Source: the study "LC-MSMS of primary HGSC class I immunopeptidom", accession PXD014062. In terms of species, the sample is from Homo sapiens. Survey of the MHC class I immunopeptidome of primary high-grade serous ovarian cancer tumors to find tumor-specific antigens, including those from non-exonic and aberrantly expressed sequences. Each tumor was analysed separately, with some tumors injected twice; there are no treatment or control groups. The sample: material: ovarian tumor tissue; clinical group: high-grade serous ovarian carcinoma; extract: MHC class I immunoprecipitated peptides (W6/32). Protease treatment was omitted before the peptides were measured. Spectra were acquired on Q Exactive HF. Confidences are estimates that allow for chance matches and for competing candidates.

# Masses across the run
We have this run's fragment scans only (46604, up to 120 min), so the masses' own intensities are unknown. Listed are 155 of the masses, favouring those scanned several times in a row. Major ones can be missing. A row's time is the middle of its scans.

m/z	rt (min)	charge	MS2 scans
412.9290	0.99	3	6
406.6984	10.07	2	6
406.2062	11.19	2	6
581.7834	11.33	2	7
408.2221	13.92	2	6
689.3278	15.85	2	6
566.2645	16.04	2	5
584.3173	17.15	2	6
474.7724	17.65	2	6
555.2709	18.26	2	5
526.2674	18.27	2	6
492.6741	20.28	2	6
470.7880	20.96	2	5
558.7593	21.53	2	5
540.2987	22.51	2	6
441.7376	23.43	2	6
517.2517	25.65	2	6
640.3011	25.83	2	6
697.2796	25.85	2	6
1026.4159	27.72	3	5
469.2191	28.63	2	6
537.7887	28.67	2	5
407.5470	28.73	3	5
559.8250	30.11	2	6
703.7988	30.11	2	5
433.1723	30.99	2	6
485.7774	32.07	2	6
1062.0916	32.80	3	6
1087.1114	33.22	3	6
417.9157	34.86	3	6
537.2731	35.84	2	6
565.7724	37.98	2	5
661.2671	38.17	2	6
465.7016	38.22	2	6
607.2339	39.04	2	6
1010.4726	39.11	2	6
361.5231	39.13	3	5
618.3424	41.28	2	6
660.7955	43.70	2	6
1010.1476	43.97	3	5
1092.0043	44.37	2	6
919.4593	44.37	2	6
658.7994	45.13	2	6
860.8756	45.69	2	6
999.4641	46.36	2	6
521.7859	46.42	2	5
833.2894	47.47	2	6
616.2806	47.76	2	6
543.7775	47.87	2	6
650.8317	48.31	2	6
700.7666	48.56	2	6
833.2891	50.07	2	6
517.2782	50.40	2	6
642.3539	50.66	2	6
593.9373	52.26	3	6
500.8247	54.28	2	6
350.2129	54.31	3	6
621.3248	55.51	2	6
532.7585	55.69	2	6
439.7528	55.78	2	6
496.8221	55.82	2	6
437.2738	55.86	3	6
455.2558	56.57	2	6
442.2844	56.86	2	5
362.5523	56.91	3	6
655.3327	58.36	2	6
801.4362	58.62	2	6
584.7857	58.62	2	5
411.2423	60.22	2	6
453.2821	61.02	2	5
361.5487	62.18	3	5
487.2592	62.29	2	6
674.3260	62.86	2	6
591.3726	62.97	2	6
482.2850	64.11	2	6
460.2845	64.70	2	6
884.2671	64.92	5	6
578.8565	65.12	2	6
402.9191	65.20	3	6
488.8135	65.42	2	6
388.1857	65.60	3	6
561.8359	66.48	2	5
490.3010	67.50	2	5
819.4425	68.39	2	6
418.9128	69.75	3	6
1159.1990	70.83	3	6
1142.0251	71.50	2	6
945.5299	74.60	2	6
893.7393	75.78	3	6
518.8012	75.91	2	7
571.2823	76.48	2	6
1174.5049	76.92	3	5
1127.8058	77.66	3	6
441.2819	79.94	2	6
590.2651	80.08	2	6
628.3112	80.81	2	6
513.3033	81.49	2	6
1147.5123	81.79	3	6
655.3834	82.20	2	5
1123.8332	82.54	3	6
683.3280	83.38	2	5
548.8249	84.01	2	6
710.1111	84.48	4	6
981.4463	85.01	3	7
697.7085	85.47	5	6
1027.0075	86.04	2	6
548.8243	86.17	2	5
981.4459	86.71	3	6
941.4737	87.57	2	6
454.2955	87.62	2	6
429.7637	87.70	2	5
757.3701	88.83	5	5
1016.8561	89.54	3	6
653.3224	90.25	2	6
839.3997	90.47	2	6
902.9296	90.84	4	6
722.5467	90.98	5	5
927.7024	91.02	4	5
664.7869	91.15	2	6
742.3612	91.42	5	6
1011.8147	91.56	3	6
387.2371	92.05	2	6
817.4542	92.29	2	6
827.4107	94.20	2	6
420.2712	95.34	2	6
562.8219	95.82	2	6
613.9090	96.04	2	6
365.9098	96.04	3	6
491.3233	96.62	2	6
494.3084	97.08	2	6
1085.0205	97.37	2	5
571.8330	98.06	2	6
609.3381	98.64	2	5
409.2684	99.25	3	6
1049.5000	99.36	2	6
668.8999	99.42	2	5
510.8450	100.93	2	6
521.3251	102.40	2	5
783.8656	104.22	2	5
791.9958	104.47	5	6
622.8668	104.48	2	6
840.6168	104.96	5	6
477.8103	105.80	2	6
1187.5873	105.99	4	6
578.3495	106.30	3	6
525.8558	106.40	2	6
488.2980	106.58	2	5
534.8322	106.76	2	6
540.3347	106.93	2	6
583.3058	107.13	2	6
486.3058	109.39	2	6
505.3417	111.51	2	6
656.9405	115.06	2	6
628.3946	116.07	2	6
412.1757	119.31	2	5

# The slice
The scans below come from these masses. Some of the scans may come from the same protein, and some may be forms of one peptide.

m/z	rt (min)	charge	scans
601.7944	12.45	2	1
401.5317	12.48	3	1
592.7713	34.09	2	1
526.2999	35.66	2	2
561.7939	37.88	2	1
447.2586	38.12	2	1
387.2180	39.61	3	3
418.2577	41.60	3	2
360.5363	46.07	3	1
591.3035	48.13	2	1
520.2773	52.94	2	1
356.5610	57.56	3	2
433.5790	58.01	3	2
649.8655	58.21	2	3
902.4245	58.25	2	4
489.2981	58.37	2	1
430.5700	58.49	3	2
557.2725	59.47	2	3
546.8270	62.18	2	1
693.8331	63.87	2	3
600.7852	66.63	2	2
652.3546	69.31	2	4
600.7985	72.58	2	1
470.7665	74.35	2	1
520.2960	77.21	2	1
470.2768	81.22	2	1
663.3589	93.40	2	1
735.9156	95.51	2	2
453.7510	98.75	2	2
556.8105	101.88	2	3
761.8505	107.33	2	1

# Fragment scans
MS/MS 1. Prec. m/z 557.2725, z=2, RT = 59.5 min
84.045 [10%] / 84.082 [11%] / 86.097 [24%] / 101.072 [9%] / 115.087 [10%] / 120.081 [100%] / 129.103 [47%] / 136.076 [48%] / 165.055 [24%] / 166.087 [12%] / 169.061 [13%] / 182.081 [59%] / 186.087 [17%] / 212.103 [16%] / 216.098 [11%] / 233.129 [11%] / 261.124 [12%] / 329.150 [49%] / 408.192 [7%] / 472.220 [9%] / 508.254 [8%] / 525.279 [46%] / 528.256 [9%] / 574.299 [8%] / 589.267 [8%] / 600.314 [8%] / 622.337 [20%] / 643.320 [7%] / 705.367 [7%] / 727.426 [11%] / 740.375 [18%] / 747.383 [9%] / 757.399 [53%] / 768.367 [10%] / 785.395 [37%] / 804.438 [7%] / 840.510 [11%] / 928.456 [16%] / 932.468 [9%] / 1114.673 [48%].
Assignment: GQKPNPYFY
Estimated probability: 99%
Not ruled out: none
From: Ras-related protein Rab-24 (RAB24, Q969Q5)
Peak assignments:
m/z 182.081: y_1
m/z 329.150: y_2
m/z 589.267: y_4
m/z 928.456: y_7
m/z 186.087: b_2
m/z 525.279: b_5
m/z 622.337: b_6
m/z 785.395: b_7
m/z 932.468: b_8
m/z 169.061: b_2-NH3
m/z 508.254: b_5-NH3
m/z 768.367: b_7-NH3
m/z 757.399: a_7
m/z 212.103: internal PN
m/z 233.129: internal PY-CO
m/z 261.124: internal PY
m/z 408.192: internal PYF
m/z 472.220: internal PNPY
m/z 84.045: imm(Q-NH3)
m/z 84.082: imm(K-NH3)
m/z 101.072: imm(Q)
m/z 120.081: imm(F)
m/z 136.076: imm(Y)

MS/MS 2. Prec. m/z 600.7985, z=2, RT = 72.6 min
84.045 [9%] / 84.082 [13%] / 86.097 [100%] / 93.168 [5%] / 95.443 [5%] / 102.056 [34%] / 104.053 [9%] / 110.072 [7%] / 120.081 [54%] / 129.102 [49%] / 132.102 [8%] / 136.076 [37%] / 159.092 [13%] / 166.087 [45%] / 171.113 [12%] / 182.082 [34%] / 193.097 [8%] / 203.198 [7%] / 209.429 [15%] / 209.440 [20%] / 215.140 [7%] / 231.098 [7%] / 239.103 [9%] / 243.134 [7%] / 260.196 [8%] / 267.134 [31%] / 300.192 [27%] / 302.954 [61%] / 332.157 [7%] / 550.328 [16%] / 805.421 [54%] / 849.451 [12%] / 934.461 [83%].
Assignment: unidentified

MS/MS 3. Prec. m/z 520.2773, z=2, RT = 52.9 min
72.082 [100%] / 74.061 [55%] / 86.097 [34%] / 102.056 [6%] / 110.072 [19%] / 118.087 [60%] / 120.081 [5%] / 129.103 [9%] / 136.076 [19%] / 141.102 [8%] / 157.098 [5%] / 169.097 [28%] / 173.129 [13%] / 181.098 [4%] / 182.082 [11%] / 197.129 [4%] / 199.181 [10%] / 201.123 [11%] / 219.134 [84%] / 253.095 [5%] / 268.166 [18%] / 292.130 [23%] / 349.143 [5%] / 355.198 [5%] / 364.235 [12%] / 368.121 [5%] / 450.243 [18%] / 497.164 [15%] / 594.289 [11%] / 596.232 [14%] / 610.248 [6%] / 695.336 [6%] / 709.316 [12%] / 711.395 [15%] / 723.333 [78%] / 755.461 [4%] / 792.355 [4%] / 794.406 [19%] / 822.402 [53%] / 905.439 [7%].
Assignment: none found

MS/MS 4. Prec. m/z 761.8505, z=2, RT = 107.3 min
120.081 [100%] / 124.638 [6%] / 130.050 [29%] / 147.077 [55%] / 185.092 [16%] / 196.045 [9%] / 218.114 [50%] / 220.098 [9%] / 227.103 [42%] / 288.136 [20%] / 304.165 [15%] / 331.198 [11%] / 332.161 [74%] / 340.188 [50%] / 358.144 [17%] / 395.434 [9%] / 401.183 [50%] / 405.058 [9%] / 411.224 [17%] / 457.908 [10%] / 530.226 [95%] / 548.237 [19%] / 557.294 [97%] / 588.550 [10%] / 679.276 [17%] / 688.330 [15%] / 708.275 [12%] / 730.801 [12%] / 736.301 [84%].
Assignment: (+42.01)-AAFSEMGVMPEIAQ
Estimated probability: 99%
Not ruled out: none
From: ATP-dependent RNA helicase DDX1 (DDX1, Q92499)
Peak assignments:
m/z 147.077: y_1
m/z 218.114: y_2
m/z 331.198: y_3
m/z 557.294: y_5
m/z 688.330: y_6
m/z 185.092: b_2
m/z 332.161: b_3
m/z 548.237: b_5
m/z 679.276: b_6
m/z 736.301: b_7
m/z 130.050: y_1-NH3
m/z 401.183: b_4-H2O
m/z 530.226: b_5-H2O
m/z 304.165: a_3
m/z 227.103: internal PE
m/z 340.188: internal PEI
m/z 358.144: internal MPE
m/z 411.224: internal PEIA
m/z 120.081: imm(F)

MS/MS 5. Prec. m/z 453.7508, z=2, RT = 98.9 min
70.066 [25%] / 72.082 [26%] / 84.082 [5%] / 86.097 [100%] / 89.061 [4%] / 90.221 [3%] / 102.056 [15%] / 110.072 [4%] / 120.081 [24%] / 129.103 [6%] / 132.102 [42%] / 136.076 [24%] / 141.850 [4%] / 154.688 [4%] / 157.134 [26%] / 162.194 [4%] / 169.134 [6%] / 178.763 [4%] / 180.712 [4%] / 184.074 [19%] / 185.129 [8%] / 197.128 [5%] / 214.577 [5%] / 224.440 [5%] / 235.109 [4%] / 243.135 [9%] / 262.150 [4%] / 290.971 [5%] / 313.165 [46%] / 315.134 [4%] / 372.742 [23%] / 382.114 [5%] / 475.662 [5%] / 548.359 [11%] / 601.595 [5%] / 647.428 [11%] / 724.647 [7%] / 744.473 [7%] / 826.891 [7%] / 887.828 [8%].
Assignment: none found

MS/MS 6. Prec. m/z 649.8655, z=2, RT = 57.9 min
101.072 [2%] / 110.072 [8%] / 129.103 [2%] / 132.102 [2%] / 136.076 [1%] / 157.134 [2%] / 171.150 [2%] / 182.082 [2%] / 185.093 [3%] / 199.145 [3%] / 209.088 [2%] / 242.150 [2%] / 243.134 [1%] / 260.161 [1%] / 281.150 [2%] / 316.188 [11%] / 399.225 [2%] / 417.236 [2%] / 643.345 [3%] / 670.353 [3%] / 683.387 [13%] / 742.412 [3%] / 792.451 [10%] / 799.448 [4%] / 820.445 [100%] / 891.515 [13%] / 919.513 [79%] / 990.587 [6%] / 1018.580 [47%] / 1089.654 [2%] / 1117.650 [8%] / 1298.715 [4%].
Assignment: RQIGVEHVVVY
Estimated probability: 99%
Not ruled out: none
From: Elongation factor Tu, mitochondrial (TUFM, P49411)
Peak assignments:
m/z 182.082: y_1
m/z 281.150: y_2
m/z 683.387: b_6
m/z 820.445: b_7
m/z 919.513: b_8
m/z 1018.580: b_9
m/z 1117.650: b_10
m/z 792.451: a_7
m/z 891.515: a_8
m/z 990.587: a_9
m/z 1089.654: a_10
m/z 171.150: internal VV-CO
m/z 199.145: internal VV
m/z 242.150: internal QI
m/z 399.225: internal IGVE
m/z 101.072: imm(Q)
m/z 110.072: imm(H)
m/z 136.076: imm(Y)

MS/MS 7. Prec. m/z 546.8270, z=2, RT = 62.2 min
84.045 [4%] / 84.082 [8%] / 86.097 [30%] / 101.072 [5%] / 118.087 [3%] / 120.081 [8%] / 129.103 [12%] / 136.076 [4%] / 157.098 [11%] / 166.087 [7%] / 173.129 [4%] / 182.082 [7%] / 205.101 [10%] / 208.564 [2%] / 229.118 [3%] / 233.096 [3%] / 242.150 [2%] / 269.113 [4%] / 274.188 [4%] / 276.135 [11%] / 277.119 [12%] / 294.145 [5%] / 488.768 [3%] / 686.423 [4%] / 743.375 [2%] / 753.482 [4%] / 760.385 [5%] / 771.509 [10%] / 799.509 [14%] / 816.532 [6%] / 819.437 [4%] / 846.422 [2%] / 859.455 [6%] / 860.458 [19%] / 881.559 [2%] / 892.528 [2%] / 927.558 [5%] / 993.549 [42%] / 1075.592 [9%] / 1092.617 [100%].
Assignment: KQKLTSIQF
Estimated probability: 90%
Not ruled out: none
From: GPI ethanolamine phosphate transferase 1 (PIGN, O95427)
Peak assignments:
m/z 166.087: y_1
m/z 294.145: y_2
m/z 686.423: b_6
m/z 799.509: b_7
m/z 927.558: b_8
m/z 276.135: y_2-H2O
m/z 277.119: y_2-NH3
m/z 771.509: a_7
m/z 84.045: imm(Q-NH3)
m/z 84.082: imm(K-NH3)
m/z 86.097: imm(L/I)
m/z 101.072: imm(Q)
m/z 120.081: imm(F)

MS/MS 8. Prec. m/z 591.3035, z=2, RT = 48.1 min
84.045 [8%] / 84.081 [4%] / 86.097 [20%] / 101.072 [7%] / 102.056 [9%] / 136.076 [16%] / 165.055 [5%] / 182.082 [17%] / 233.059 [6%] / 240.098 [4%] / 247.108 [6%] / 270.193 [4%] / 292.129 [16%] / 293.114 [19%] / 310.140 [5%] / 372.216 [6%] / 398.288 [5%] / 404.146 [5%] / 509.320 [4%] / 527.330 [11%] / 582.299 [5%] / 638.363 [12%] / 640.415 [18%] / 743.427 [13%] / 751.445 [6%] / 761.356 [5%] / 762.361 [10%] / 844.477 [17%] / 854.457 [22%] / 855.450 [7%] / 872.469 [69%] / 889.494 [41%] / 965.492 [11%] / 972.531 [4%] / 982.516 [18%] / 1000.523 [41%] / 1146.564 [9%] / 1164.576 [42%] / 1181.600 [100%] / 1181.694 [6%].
Assignment: RLKELCEQY
Estimated probability: 99%
Not ruled out: none
From: Pyridoxal-dependent decarboxylase domain-containing protein 1 (PDXDC1, Q6P996) (or a close relative)
Peak assignments:
m/z 182.082: y_1
m/z 310.140: y_2
m/z 270.193: b_2
m/z 398.288: b_3
m/z 527.330: b_4
m/z 640.415: b_5
m/z 743.427: b_6
m/z 372.216: b_6++
m/z 872.469: b_7
m/z 1000.523: b_8
m/z 292.129: y_2-H2O
m/z 293.114: y_2-NH3
m/z 509.320: b_4-H2O
m/z 854.457: b_7-H2O
m/z 982.516: b_8-H2O
m/z 844.477: a_7
m/z 972.531: a_8
m/z 582.299: prec-H2O++
m/z 1181.600: prec
m/z 233.059: internal CE
m/z 84.045: imm(E-H2O)
m/z 84.081: imm(K-NH3)
m/z 86.097: imm(L/I)
m/z 101.072: imm(Q)
m/z 102.056: imm(E)
m/z 136.076: imm(Y)

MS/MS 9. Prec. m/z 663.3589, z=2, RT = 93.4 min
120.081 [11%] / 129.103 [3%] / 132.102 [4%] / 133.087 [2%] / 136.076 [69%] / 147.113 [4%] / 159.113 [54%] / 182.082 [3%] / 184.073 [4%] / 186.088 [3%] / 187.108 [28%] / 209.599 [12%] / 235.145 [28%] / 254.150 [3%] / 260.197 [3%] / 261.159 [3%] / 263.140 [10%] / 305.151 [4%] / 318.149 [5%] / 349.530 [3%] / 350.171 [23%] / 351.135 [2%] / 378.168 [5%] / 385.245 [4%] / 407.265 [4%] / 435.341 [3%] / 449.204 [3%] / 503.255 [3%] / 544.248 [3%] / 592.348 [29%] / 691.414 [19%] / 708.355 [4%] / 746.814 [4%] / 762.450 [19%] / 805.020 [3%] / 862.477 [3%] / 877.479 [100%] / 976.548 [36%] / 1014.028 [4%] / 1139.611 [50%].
Assignment: SVYVDAVGQFLK
Estimated probability: 99%
Not ruled out: none
From: Centrosomal protein of 104 kDa (CEP104, O60308)
Peak assignments:
m/z 147.113: y_1
m/z 260.197: y_2
m/z 407.265: y_3
m/z 592.348: y_5
m/z 691.414: y_6
m/z 762.450: y_7
m/z 877.479: y_8
m/z 976.548: y_9
m/z 1139.611: y_10
m/z 187.108: b_2
m/z 350.171: b_3
m/z 129.103: y_1-H2O
m/z 159.113: a_2
m/z 186.088: internal GQ
m/z 235.145: internal VY-CO
m/z 261.159: internal FL
m/z 263.140: internal VY
m/z 378.168: internal YVD
m/z 449.204: internal YVDA
m/z 120.081: imm(F)
m/z 136.076: imm(Y)

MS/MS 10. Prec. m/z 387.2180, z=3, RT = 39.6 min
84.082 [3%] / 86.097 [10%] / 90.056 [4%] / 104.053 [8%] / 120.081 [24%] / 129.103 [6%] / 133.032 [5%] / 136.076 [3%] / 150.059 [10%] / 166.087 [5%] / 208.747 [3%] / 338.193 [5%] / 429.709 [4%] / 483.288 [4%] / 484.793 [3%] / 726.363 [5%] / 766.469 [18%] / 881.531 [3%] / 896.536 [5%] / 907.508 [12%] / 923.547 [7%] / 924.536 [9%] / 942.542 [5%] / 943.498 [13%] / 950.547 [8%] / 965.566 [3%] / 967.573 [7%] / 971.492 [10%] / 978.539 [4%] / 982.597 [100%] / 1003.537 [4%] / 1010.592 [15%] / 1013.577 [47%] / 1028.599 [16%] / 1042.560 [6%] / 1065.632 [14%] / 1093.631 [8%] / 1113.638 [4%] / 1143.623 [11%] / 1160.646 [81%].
Assignment: RPERVKPFM
Estimated probability: 90%
Not ruled out: none
From: Translationally-controlled tumor protein (TPT1, P13693)
Peak assignments:
m/z 150.059: y_1
m/z 1003.537: y_8
m/z 766.469: b_6
m/z 1010.592: b_8
m/z 982.597: a_8
m/z 84.082: imm(K-NH3)
m/z 104.053: imm(M)
m/z 120.081: imm(F)

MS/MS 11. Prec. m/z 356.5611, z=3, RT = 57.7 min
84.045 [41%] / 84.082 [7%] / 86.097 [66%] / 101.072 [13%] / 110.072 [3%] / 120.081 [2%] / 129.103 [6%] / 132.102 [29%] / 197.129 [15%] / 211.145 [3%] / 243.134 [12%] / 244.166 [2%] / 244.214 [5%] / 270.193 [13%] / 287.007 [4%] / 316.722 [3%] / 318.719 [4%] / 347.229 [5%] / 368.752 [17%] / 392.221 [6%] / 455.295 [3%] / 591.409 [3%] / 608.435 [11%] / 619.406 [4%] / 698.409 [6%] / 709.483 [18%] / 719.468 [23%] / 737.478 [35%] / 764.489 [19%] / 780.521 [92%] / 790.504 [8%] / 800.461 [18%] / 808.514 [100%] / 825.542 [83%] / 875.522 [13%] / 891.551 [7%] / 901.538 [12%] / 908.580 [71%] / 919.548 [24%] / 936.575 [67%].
Assignment: RLRPITAQL
Estimated probability: 99%
Not ruled out: none
From: Dedicator of cytokinesis protein 7 (DOCK7, Q96N67)
Peak assignments:
m/z 132.102: y_1
m/z 270.193: b_2
m/z 318.719: b_5++
m/z 737.478: b_6
m/z 808.514: b_7
m/z 936.575: b_8
m/z 243.134: y_2-NH3
m/z 619.406: b_5-NH3
m/z 719.468: b_6-H2O
m/z 790.504: b_7-H2O
m/z 919.548: b_8-NH3
m/z 709.483: a_6
m/z 780.521: a_7
m/z 908.580: a_8
m/z 211.145: internal PI
m/z 84.045: imm(Q-NH3)
m/z 86.097: imm(L/I)
m/z 101.072: imm(Q)

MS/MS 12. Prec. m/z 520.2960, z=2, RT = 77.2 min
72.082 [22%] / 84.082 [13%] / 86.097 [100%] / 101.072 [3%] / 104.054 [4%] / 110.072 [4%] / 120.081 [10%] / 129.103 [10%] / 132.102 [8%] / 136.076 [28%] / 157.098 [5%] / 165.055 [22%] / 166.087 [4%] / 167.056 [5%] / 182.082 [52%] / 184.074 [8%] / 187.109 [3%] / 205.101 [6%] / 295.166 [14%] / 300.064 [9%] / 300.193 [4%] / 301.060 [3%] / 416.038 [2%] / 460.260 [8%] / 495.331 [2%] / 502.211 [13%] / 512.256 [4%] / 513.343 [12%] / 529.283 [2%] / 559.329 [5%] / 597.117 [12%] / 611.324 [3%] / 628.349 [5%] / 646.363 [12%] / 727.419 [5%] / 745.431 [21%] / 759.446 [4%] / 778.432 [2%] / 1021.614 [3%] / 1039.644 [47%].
Assignment: TMKVVSVLY
Estimated probability: 99%
Not ruled out: none
From: V-set domain-containing T-cell activation inhibitor 1 (VTCN1, Q7Z7D3)
Peak assignments:
m/z 182.082: y_1
m/z 295.166: y_2
m/z 460.260: b_4
m/z 559.329: b_5
m/z 646.363: b_6
m/z 745.431: b_7
m/z 628.349: b_6-H2O
m/z 727.419: b_7-H2O
m/z 205.101: a_2
m/z 187.109: internal VS
m/z 300.193: internal SVL
m/z 72.082: imm(V)
m/z 84.082: imm(K-NH3)
m/z 86.097: imm(L/I)
m/z 104.054: imm(M)
m/z 136.076: imm(Y)

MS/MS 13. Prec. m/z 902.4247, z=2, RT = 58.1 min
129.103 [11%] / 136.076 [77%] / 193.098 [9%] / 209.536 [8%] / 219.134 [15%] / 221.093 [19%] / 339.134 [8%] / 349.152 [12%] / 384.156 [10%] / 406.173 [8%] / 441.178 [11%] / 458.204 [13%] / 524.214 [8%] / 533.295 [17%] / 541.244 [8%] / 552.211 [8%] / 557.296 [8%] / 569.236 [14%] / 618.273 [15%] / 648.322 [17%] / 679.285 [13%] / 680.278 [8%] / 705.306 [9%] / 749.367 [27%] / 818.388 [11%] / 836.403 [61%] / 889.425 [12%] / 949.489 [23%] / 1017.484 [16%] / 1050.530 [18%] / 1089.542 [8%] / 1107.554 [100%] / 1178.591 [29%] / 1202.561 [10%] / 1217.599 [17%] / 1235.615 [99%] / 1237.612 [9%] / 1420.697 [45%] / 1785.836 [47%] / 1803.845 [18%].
Assignment: YGYGQGAGTLSTDKGESL
Estimated probability: 99%
Not ruled out: none
From: Cysteine and glycine-rich protein 1 (CSRP1, P21291)
Peak assignments:
m/z 219.134: y_2
m/z 533.295: y_5
m/z 648.322: y_6
m/z 749.367: y_7
m/z 836.403: y_8
m/z 949.489: y_9
m/z 1050.530: y_10
m/z 1107.554: y_11
m/z 1178.591: y_12
m/z 1235.615: y_13
m/z 1420.697: y_15
m/z 221.093: b_2
m/z 384.156: b_3
m/z 441.178: b_4
m/z 569.236: b_5
m/z 818.388: y_8-H2O
m/z 1089.542: y_11-H2O
m/z 1217.599: y_13-H2O
m/z 552.211: b_5-NH3
m/z 679.285: b_7-H2O
m/z 193.098: a_2
m/z 541.244: a_5
m/z 1803.845: prec
m/z 349.152: internal YGQ
m/z 406.173: internal GYGQ
m/z 136.076: imm(Y)

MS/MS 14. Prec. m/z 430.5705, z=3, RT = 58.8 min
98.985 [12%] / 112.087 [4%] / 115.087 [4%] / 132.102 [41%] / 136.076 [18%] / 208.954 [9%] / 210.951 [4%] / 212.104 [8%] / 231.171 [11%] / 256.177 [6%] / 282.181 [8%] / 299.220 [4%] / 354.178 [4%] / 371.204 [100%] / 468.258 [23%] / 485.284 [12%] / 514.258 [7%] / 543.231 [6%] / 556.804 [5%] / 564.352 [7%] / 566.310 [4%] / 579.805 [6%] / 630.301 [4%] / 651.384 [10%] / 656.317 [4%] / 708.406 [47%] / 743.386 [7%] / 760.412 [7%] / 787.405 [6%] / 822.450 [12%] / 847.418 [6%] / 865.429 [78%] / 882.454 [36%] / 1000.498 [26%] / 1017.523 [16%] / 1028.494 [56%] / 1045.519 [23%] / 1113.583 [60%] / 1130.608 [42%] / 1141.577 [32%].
Assignment: RVDPNGSRYLL
Estimated probability: 99%
Not ruled out: none
From: DNA damage-binding protein 1 (DDB1, Q16531)
Peak assignments:
m/z 132.102: y_1
m/z 564.352: y_4
m/z 651.384: y_5
m/z 708.406: y_6
m/z 822.450: y_7
m/z 256.177: b_2
m/z 371.204: b_3
m/z 468.258: b_4
m/z 882.454: b_8
m/z 1045.519: b_9
m/z 579.805: b_10++
m/z 354.178: b_3-NH3
m/z 865.429: b_8-NH3
m/z 1028.494: b_9-NH3
m/z 514.258: b_9-H2O++
m/z 1141.577: b_10-NH3
m/z 1017.523: a_9
m/z 212.104: internal PN
m/z 112.087: imm(R-NH3)
m/z 136.076: imm(Y)

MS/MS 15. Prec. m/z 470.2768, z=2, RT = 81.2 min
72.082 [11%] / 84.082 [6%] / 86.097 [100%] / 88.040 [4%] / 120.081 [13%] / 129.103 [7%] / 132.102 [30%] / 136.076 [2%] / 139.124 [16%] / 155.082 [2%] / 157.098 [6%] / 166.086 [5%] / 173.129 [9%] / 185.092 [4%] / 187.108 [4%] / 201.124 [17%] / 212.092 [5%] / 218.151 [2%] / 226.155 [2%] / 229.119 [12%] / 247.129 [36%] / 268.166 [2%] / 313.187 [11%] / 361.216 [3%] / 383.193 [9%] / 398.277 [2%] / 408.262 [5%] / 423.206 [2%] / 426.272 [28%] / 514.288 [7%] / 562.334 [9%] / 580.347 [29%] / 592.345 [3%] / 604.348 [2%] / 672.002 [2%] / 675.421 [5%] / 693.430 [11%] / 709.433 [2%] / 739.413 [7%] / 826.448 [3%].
Assignment: SPKIPGIDL
Estimated probability: 90%
Not ruled out: none
From: Probable E3 ubiquitin-protein ligase HERC3 (HERC3, Q15034)
Peak assignments:
m/z 132.102: y_1
m/z 247.129: y_2
m/z 514.288: y_5
m/z 185.092: b_2
m/z 313.187: b_3
m/z 426.272: b_4
m/z 580.347: b_6
m/z 693.430: b_7
m/z 229.119: y_2-H2O
m/z 408.262: b_4-H2O
m/z 562.334: b_6-H2O
m/z 675.421: b_7-H2O
m/z 157.098: a_2
m/z 398.277: a_4
m/z 155.082: internal PG
m/z 226.155: internal PK
m/z 268.166: internal IPG
m/z 383.193: internal PGID
m/z 84.082: imm(K-NH3)
m/z 86.097: imm(L/I)
m/z 88.040: imm(D)

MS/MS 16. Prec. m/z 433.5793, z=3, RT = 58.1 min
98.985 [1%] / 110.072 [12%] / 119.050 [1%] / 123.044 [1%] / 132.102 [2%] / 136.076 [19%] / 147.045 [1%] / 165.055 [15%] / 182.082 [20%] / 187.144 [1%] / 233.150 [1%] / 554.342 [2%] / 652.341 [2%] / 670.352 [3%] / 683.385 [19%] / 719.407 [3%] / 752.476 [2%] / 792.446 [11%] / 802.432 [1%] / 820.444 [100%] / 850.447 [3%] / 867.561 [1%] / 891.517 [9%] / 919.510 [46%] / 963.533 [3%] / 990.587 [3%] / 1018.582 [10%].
Same neutral mass as scan 6, in a different charge state and at about the same time. Recurring here: scan 6's b_6, b_7, b_8, b_9 and y_1.
Assignment: RQIGVEHVVVY
Estimated probability: 99%
Not ruled out: none
From: Elongation factor Tu, mitochondrial (TUFM, P49411)
Peak assignments:
m/z 182.082: y_1
m/z 554.342: b_5
m/z 683.385: b_6
m/z 820.444: b_7
m/z 919.510: b_8
m/z 1018.582: b_9
m/z 802.432: b_7-H2O
m/z 792.446: a_7
m/z 891.517: a_8
m/z 990.587: a_9
m/z 110.072: imm(H)
m/z 136.076: imm(Y)

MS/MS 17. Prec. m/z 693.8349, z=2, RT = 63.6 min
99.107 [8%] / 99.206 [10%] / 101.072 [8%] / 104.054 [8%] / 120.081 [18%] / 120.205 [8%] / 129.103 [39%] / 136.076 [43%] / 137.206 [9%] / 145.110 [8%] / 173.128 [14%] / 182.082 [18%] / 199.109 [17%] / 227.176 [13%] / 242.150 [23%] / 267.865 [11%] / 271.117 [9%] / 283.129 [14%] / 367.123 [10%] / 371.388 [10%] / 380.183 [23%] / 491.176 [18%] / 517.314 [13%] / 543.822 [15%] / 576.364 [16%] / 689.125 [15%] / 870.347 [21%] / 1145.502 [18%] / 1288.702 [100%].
Assignment: IQKFPYDDPTY
Estimated probability: 99%
Not ruled out: none
From: Protein LTO1 homolog (LTO1, Q8WV07)
Peak assignments:
m/z 182.082: y_1
m/z 283.129: y_2
m/z 380.183: y_3
m/z 870.347: y_7
m/z 1145.502: y_9
m/z 242.150: b_2
m/z 517.314: b_4
m/z 491.176: internal PYDD
m/z 101.072: imm(Q)
m/z 120.081: imm(F)
m/z 136.076: imm(Y)

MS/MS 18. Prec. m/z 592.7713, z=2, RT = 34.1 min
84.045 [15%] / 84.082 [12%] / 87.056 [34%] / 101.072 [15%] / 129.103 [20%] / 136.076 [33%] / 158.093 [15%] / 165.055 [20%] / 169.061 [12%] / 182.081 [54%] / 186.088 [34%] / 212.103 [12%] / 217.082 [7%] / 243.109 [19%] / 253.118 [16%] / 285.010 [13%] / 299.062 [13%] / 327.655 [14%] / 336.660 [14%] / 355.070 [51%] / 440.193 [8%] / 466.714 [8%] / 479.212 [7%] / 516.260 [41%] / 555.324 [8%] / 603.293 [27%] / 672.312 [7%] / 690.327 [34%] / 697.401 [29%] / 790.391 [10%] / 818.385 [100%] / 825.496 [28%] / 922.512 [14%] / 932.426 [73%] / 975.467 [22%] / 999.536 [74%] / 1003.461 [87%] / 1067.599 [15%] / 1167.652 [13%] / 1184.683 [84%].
Assignment: RIMDSSQNAY
Estimated probability: 99%
Not ruled out: none
From: DNA replication complex GINS protein PSF3 (GINS3, Q9BRX5)
Peak assignments:
m/z 182.081: y_1
m/z 253.118: y_2
m/z 516.260: b_4
m/z 603.293: b_5
m/z 690.327: b_6
m/z 818.385: b_7
m/z 932.426: b_8
m/z 466.714: b_8++
m/z 1003.461: b_9
m/z 672.312: b_6-H2O
m/z 336.660: b_6-H2O++
m/z 790.391: a_7
m/z 975.467: a_9
m/z 158.093: internal NA-CO
m/z 186.088: internal NA
m/z 243.109: internal QN
m/z 84.045: imm(Q-NH3)
m/z 87.056: imm(N)
m/z 101.072: imm(Q)
m/z 136.076: imm(Y)

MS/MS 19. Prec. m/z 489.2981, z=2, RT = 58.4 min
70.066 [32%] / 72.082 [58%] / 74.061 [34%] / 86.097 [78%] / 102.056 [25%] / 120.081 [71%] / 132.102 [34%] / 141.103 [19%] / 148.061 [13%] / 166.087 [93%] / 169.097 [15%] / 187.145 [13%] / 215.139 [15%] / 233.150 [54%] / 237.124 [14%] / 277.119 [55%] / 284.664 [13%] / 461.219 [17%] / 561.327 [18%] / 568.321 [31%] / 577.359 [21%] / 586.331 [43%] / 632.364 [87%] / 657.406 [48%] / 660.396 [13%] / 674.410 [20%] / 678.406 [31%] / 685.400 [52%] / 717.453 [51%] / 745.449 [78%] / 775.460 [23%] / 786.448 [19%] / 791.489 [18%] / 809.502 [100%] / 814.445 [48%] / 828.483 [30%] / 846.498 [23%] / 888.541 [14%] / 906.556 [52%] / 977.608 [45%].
Assignment: APHRVALTL
Estimated probability: 99%
Not ruled out: none
From: Butyrophilin-like protein 9 (BTNL9, Q6UXG8)
Peak assignments:
m/z 132.102: y_1
m/z 233.150: y_2
m/z 809.502: y_7
m/z 906.556: y_8
m/z 169.097: b_2
m/z 561.327: b_5
m/z 632.364: b_6
m/z 745.449: b_7
m/z 846.498: b_8
m/z 215.139: y_2-H2O
m/z 791.489: y_7-H2O
m/z 888.541: y_8-H2O
m/z 828.483: b_8-H2O
m/z 141.103: a_2
m/z 717.453: a_7
m/z 674.410: internal PHRVAL
m/z 70.066: imm(P)
m/z 72.082: imm(V)
m/z 74.061: imm(T)
m/z 86.097: imm(L/I)

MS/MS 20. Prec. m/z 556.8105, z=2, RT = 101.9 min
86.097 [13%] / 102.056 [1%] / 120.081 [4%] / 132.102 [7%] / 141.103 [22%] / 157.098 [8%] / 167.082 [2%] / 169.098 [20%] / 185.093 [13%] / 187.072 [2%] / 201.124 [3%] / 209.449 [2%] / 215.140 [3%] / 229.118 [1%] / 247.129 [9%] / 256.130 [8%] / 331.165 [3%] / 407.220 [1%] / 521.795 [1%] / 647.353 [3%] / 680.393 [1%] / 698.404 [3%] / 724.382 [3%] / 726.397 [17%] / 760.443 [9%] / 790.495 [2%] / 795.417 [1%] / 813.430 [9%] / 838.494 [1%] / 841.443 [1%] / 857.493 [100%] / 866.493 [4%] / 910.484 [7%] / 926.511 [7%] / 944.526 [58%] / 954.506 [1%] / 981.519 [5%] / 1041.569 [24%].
Assignment: APSPLRLMDL
Estimated probability: 99%
Not ruled out: none
From: Chondroitin sulfate synthase 2 (CHPF, Q8IZ52)
Peak assignments:
m/z 132.102: y_1
m/z 247.129: y_2
m/z 647.353: y_5
m/z 760.443: y_6
m/z 857.493: y_7
m/z 944.526: y_8
m/z 1041.569: y_9
m/z 169.098: b_2
m/z 256.130: b_3
m/z 866.493: b_8
m/z 981.519: b_9
m/z 229.118: y_2-H2O
m/z 926.511: y_8-H2O
m/z 141.103: a_2
m/z 838.494: a_8
m/z 157.098: internal PS-CO
m/z 167.082: internal PS-H2O
m/z 185.093: internal PS
m/z 726.397: internal PLRLMD
m/z 86.097: imm(L/I)

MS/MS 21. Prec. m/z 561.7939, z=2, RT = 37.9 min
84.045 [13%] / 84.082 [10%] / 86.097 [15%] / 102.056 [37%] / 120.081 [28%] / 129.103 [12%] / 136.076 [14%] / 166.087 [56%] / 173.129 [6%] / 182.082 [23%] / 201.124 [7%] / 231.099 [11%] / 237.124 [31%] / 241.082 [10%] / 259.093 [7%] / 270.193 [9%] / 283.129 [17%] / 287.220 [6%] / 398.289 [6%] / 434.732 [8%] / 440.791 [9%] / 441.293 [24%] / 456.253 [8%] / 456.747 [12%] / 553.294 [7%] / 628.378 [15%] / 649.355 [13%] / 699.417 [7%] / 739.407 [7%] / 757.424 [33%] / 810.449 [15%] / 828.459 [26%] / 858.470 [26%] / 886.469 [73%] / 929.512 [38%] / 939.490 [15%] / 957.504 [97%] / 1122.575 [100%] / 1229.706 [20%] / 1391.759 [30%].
Assignment: RIKTEEEAF
Estimated probability: 99%
Not ruled out: none
From: DCN1-like protein 4 (DCUN1D4, Q92564)
Peak assignments:
m/z 166.087: y_1
m/z 237.124: y_2
m/z 270.193: b_2
m/z 398.289: b_3
m/z 628.378: b_5
m/z 757.424: b_6
m/z 886.469: b_7
m/z 957.504: b_8
m/z 739.407: b_6-H2O
m/z 434.732: b_7-H2O++
m/z 939.490: b_8-H2O
m/z 858.470: a_7
m/z 929.512: a_8
m/z 231.099: internal TE
m/z 241.082: internal EE-H2O
m/z 259.093: internal EE
m/z 84.045: imm(E-H2O)
m/z 84.082: imm(K-NH3)
m/z 86.097: imm(L/I)
m/z 102.056: imm(E)
m/z 120.081: imm(F)

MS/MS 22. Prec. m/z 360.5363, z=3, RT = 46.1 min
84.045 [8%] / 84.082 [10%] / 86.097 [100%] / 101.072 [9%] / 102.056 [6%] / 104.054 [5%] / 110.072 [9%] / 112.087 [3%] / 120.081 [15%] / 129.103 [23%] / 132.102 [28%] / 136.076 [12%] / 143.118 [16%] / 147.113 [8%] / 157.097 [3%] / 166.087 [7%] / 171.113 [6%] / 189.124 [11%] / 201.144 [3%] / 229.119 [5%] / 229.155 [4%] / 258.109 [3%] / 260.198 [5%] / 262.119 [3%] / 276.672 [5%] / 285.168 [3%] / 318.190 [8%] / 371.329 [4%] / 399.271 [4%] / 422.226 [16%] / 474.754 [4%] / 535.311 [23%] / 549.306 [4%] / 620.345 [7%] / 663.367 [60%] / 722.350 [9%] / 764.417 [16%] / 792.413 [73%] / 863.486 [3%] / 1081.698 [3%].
Assignment: RQHLQEVGL
Estimated probability: 99%
Not ruled out: none
From: DNA damage-binding protein 1 (DDB1, Q16531)
Peak assignments:
m/z 132.102: y_1
m/z 189.124: y_2
m/z 285.168: b_2
m/z 422.226: b_3
m/z 535.311: b_4
m/z 663.367: b_5
m/z 792.413: b_6
m/z 474.754: b_8++
m/z 171.113: y_2-H2O
m/z 764.417: a_6
m/z 129.103: internal VG-CO
m/z 157.097: internal VG
m/z 229.119: internal EV
m/z 258.109: internal QE
m/z 84.045: imm(E-H2O)
m/z 86.097: imm(L/I)
m/z 101.072: imm(Q)
m/z 102.056: imm(E)
m/z 110.072: imm(H)
m/z 112.087: imm(R-NH3)

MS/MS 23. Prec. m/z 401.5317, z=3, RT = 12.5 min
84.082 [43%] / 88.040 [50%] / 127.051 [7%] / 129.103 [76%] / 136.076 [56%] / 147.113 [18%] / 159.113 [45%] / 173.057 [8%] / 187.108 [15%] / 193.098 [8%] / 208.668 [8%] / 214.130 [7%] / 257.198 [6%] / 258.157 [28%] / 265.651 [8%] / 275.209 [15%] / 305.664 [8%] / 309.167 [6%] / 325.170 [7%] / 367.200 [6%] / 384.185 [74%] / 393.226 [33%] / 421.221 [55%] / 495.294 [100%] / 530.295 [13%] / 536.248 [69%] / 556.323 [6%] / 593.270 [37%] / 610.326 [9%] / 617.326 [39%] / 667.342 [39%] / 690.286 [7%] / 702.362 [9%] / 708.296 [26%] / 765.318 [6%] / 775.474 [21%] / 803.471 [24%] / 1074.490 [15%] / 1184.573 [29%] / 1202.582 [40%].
Assignment: RTYDGDGYKK
Estimated probability: 99%
Not ruled out: none
From: Diphosphoinositol polyphosphate phosphohydrolase 1 (NUDT3, O95989)
Peak assignments:
m/z 147.113: y_1
m/z 275.209: y_2
m/z 495.294: y_4
m/z 610.326: y_5
m/z 305.664: y_5++
m/z 667.342: y_6
m/z 258.157: b_2
m/z 421.221: b_3
m/z 536.248: b_4
m/z 593.270: b_5
m/z 708.296: b_6
m/z 765.318: b_7
m/z 129.103: y_1-H2O
m/z 257.198: y_2-H2O
m/z 325.170: y_6-H2O++
m/z 690.286: b_6-H2O
m/z 393.226: a_3
m/z 1202.582: prec
m/z 173.057: internal DG
m/z 84.082: imm(K-NH3)
m/z 88.040: imm(D)
m/z 136.076: imm(Y)

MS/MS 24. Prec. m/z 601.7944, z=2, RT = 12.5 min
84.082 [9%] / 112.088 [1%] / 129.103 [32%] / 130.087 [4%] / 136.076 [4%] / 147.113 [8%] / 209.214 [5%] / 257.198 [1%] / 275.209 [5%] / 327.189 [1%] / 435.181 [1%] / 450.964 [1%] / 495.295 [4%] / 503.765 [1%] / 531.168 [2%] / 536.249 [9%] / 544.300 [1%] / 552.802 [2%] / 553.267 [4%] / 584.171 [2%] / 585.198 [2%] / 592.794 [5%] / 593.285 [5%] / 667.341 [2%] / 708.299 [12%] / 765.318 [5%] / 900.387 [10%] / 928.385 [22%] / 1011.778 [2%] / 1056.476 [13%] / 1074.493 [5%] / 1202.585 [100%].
The same neutral mass as scan 23, at another charge and at about the same time. The peaks in common include that scan's b_4, b_6, b_7, y_1, y_2, y_4 and y_6.
Assignment: RTYDGDGYKK
Estimated probability: 99%
Not ruled out: none
From: Diphosphoinositol polyphosphate phosphohydrolase 1 (NUDT3, O95989)
Peak assignments:
m/z 147.113: y_1
m/z 275.209: y_2
m/z 495.295: y_4
m/z 667.341: y_6
m/z 536.249: b_4
m/z 708.299: b_6
m/z 765.318: b_7
m/z 928.385: b_8
m/z 1056.476: b_9
m/z 129.103: y_1-H2O
m/z 130.087: y_1-NH3
m/z 257.198: y_2-H2O
m/z 900.387: a_8
m/z 592.794: prec-H2O++
m/z 593.285: prec-NH3++
m/z 1202.585: prec
m/z 84.082: imm(K-NH3)
m/z 112.088: imm(R-NH3)
m/z 136.076: imm(Y)

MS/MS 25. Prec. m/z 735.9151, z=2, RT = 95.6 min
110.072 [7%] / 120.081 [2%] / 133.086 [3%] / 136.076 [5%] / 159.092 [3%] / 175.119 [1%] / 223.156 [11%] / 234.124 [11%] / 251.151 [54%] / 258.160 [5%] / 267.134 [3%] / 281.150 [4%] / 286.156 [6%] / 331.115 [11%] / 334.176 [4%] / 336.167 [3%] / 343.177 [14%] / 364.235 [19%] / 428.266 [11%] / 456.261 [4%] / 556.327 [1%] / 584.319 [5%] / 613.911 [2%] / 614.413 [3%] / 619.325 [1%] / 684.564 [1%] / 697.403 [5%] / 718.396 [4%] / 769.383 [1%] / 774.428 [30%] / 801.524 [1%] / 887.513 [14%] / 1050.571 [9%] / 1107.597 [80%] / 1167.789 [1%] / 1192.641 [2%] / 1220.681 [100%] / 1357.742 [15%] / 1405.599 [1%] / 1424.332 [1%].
Assignment: LHLGYLPNQLFR
Estimated probability: 99%
Not ruled out: none
From: ATP-dependent RNA helicase DDX1 (DDX1, Q92499)
Peak assignments:
m/z 175.119: y_1
m/z 774.428: y_6
m/z 887.513: y_7
m/z 1050.571: y_8
m/z 1107.597: y_9
m/z 1220.681: y_10
m/z 1357.742: y_11
m/z 251.151: b_2
m/z 364.235: b_3
m/z 584.319: b_5
m/z 697.403: b_6
m/z 223.156: a_2
m/z 556.327: a_5
m/z 334.176: internal LGY
m/z 110.072: imm(H)
m/z 120.081: imm(F)
m/z 136.076: imm(Y)

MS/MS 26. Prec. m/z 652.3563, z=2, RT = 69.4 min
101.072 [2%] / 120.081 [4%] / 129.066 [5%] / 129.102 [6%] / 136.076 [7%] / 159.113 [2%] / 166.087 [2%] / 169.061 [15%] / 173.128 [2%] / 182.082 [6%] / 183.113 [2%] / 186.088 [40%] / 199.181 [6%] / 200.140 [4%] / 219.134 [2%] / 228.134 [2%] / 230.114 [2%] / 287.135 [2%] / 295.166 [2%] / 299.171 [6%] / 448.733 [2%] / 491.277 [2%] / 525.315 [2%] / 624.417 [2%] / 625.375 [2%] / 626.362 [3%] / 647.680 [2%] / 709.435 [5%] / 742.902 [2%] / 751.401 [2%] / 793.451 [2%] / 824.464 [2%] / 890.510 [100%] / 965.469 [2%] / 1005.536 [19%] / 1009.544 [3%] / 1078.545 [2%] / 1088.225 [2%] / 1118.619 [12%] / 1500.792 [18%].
Assignment: GQLDPTQRILY
Estimated probability: 99%
Not ruled out: none
From: Zinc finger protein 8 (ZNF8, P17098)
Peak assignments:
m/z 182.082: y_1
m/z 295.166: y_2
m/z 793.451: y_6
m/z 890.510: y_7
m/z 1005.536: y_8
m/z 1118.619: y_9
m/z 186.088: b_2
m/z 299.171: b_3
m/z 448.733: b_8++
m/z 1009.544: b_9
m/z 169.061: b_2-NH3
m/z 230.114: internal TQ
m/z 709.435: internal PTQRIL
m/z 101.072: imm(Q)
m/z 136.076: imm(Y)

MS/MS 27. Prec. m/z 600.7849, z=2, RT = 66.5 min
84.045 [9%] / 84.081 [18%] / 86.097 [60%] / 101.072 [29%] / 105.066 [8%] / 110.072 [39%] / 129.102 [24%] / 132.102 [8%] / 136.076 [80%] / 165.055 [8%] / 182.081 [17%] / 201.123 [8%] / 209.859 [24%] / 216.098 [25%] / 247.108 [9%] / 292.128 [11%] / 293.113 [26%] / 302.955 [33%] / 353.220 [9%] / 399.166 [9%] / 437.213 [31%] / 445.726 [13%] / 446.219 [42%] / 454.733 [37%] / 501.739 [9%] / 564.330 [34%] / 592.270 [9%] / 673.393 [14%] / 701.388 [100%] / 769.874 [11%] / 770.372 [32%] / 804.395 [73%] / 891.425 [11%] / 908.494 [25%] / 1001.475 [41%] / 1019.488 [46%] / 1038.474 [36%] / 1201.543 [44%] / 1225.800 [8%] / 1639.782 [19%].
Assignment: RLFFHCSQY
Estimated probability: 99%
Not ruled out: none
From: Cold shock domain-containing protein E1 (CSDE1, O75534)
Peak assignments:
m/z 182.081: y_1
m/z 564.330: b_4
m/z 701.388: b_5
m/z 804.395: b_6
m/z 891.425: b_7
m/z 446.219: b_7++
m/z 1019.488: b_8
m/z 292.128: y_2-H2O
m/z 293.113: y_2-NH3
m/z 437.213: b_7-H2O++
m/z 1001.475: b_8-H2O
m/z 501.739: b_8-NH3++
m/z 673.393: a_5
m/z 592.270: prec-NH3++
m/z 216.098: internal SQ
m/z 84.045: imm(Q-NH3)
m/z 86.097: imm(L/I)
m/z 101.072: imm(Q)
m/z 110.072: imm(H)
m/z 136.076: imm(Y)

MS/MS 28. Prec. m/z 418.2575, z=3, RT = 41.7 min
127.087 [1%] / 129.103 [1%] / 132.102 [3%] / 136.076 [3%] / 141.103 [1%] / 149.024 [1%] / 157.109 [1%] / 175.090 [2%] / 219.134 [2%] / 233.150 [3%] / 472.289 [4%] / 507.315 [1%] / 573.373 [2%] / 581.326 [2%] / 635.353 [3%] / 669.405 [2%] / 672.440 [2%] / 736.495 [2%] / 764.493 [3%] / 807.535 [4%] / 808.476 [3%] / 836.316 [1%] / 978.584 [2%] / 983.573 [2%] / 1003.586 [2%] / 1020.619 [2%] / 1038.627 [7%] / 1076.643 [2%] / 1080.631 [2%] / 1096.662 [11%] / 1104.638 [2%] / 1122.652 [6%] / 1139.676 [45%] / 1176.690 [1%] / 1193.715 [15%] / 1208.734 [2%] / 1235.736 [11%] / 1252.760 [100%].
Assignment: RPNGRVALRTL
Estimated probability: 90%
Not ruled out: none
From: Serine/threonine-protein phosphatase PGAM5, mitochondrial (PGAM5, Q96HS1)
Peak assignments:
m/z 132.102: y_1
m/z 233.150: y_2
m/z 573.373: y_5
m/z 672.440: y_6
m/z 1096.662: y_10
m/z 581.326: b_5
m/z 1020.619: b_9
m/z 1003.586: b_9-NH3
m/z 1104.638: b_10-NH3
m/z 1252.760: prec

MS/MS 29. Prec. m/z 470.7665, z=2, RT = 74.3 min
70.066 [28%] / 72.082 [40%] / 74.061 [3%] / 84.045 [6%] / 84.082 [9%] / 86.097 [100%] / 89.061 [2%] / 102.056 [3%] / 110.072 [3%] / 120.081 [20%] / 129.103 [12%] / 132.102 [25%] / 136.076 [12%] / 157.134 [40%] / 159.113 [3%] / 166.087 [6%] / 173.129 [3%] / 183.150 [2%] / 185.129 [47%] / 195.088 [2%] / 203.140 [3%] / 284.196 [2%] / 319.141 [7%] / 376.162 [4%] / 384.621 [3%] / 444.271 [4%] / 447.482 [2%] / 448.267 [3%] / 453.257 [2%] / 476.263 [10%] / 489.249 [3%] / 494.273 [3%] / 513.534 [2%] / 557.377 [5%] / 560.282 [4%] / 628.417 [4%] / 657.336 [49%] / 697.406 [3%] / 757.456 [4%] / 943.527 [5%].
Assignment: ALVPALGHY
Estimated probability: 99%
Not ruled out: none
From: Ubiquitin-conjugating enzyme E2 variant 3 (UEVLD, Q8IX04)
Peak assignments:
m/z 319.141: y_2
m/z 376.162: y_3
m/z 489.249: y_4
m/z 560.282: y_5
m/z 657.336: y_6
m/z 185.129: b_2
m/z 284.196: b_3
m/z 157.134: a_2
m/z 195.088: internal GH
m/z 476.263: internal PALGH
m/z 70.066: imm(P)
m/z 72.082: imm(V)
m/z 86.097: imm(L/I)
m/z 110.072: imm(H)
m/z 136.076: imm(Y)

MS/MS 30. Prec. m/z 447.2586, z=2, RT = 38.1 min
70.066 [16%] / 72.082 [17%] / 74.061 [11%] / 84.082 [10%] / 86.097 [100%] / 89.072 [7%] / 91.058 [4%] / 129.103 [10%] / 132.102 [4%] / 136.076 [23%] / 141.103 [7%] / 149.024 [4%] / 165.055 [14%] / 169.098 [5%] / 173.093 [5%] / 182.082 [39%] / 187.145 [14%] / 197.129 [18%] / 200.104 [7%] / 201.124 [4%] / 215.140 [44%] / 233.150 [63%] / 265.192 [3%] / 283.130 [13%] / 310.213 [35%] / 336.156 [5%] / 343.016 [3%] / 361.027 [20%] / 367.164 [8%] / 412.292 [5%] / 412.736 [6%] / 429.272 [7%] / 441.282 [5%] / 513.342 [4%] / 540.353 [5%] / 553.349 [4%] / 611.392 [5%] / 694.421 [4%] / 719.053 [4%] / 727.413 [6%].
Assignment: AQKIVATY
Estimated probability: 99%
Not ruled out: none
From: Dynein axonemal heavy chain 3 (DNAH3, Q8TD57)
Peak assignments:
m/z 182.082: y_1
m/z 283.130: y_2
m/z 694.421: y_6
m/z 200.104: b_2
m/z 441.282: b_4
m/z 540.353: b_5
m/z 611.392: b_6
m/z 336.156: y_3-H2O
m/z 412.292: internal KIVA
m/z 72.082: imm(V)
m/z 74.061: imm(T)
m/z 84.082: imm(K-NH3)
m/z 86.097: imm(L/I)
m/z 136.076: imm(Y)

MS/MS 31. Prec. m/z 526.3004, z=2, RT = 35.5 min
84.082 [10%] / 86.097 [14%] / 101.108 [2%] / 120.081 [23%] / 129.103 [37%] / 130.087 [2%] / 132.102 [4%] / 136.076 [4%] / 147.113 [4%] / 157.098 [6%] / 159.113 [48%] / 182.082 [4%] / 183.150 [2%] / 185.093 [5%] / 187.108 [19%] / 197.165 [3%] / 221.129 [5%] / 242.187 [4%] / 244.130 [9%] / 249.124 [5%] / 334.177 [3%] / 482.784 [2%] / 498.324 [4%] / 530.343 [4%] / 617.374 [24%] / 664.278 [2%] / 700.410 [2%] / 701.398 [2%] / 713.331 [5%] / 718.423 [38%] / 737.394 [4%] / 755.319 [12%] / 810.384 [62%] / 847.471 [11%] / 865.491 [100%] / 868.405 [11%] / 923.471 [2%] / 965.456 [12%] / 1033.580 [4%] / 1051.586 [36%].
Assignment: SVFTSVRQK
Estimated probability: 99%
Not ruled out: none
From: SWI/SNF-related matrix-associated actin-dependent regulator of chromatin subfamily A member 4 (SMARCA4, P51532)
Peak assignments:
m/z 147.113: y_1
m/z 530.343: y_4
m/z 617.374: y_5
m/z 718.423: y_6
m/z 865.491: y_7
m/z 482.784: y_8++
m/z 187.108: b_2
m/z 334.177: b_3
m/z 129.103: y_1-H2O
m/z 130.087: y_1-NH3
m/z 700.410: y_6-H2O
m/z 701.398: y_6-NH3
m/z 159.113: a_2
m/z 1051.586: prec
m/z 221.129: internal FT-CO
m/z 249.124: internal FT
m/z 84.082: imm(K-NH3)
m/z 101.108: imm(K)
m/z 120.081: imm(F)

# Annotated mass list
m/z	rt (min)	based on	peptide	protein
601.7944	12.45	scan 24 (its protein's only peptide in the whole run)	RTYDGDGYKK	NUDT3 (rests on one peptide)
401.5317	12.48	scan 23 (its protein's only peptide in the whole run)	RTYDGDGYKK	NUDT3 (rests on one peptide)
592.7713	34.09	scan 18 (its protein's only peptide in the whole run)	RIMDSSQNAY	GINS3 (rests on one peptide)
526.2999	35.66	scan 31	SVFTSVRQK	SMARCA4
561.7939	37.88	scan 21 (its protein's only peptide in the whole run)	RIKTEEEAF	DCUN1D4 (rests on one peptide)
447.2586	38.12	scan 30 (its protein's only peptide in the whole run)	AQKIVATY	DNAH3 (rests on one peptide)
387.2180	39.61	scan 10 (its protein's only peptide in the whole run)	RPERVKPFM	TPT1 (rests on one peptide)
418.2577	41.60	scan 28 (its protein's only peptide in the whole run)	RPNGRVALRTL	PGAM5 (rests on one peptide)
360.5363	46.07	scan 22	RQHLQEVGL	DDB1
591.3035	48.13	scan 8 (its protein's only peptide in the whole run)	RLKELCEQY	PDXDC1 (or a close relative) (rests on one peptide)
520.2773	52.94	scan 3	unknown	-
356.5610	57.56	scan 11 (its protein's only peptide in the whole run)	RLRPITAQL	DOCK7 (rests on one peptide)
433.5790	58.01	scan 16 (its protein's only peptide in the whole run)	RQIGVEHVVVY	TUFM (rests on one peptide)
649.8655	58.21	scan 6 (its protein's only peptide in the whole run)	RQIGVEHVVVY	TUFM (rests on one peptide)
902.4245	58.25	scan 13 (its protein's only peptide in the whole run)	YGYGQGAGTLSTDKGESL	CSRP1 (rests on one peptide)
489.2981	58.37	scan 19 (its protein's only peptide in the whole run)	APHRVALTL	BTNL9 (rests on one peptide)
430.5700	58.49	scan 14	RVDPNGSRYLL	DDB1
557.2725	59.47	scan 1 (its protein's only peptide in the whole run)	GQKPNPYFY	RAB24 (rests on one peptide)
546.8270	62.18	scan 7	KQKLTSIQF	PIGN
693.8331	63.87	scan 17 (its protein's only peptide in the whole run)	IQKFPYDDPTY	LTO1 (rests on one peptide)
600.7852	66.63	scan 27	RLFFHCSQY	CSDE1
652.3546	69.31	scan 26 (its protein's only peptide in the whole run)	GQLDPTQRILY	ZNF8 (rests on one peptide)
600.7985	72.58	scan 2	unknown	-
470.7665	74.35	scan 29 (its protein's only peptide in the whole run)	ALVPALGHY	UEVLD (rests on one peptide)
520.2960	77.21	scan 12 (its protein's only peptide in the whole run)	TMKVVSVLY	VTCN1 (rests on one peptide)
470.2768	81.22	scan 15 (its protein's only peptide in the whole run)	SPKIPGIDL	HERC3 (rests on one peptide)
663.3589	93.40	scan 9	SVYVDAVGQFLK	CEP104
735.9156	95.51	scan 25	LHLGYLPNQLFR	DDX1
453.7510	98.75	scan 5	unknown	-
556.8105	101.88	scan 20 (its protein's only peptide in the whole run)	APSPLRLMDL	CHPF (rests on one peptide)
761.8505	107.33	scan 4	(+42.01)-AAFSEMGVMPEIAQ	DDX1

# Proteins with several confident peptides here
- Scans 4 and 25: 2 peptides of ATP-dependent RNA helicase DDX1 (DDX1, Q92499). These scans cover residues 2-15 and 727-738 of its 740 residues.
- Scans 14 and 22: 2 peptides of DNA damage-binding protein 1 (DDB1, Q16531). These scans cover residues 263-273 and 989-997 of its 1140 residues.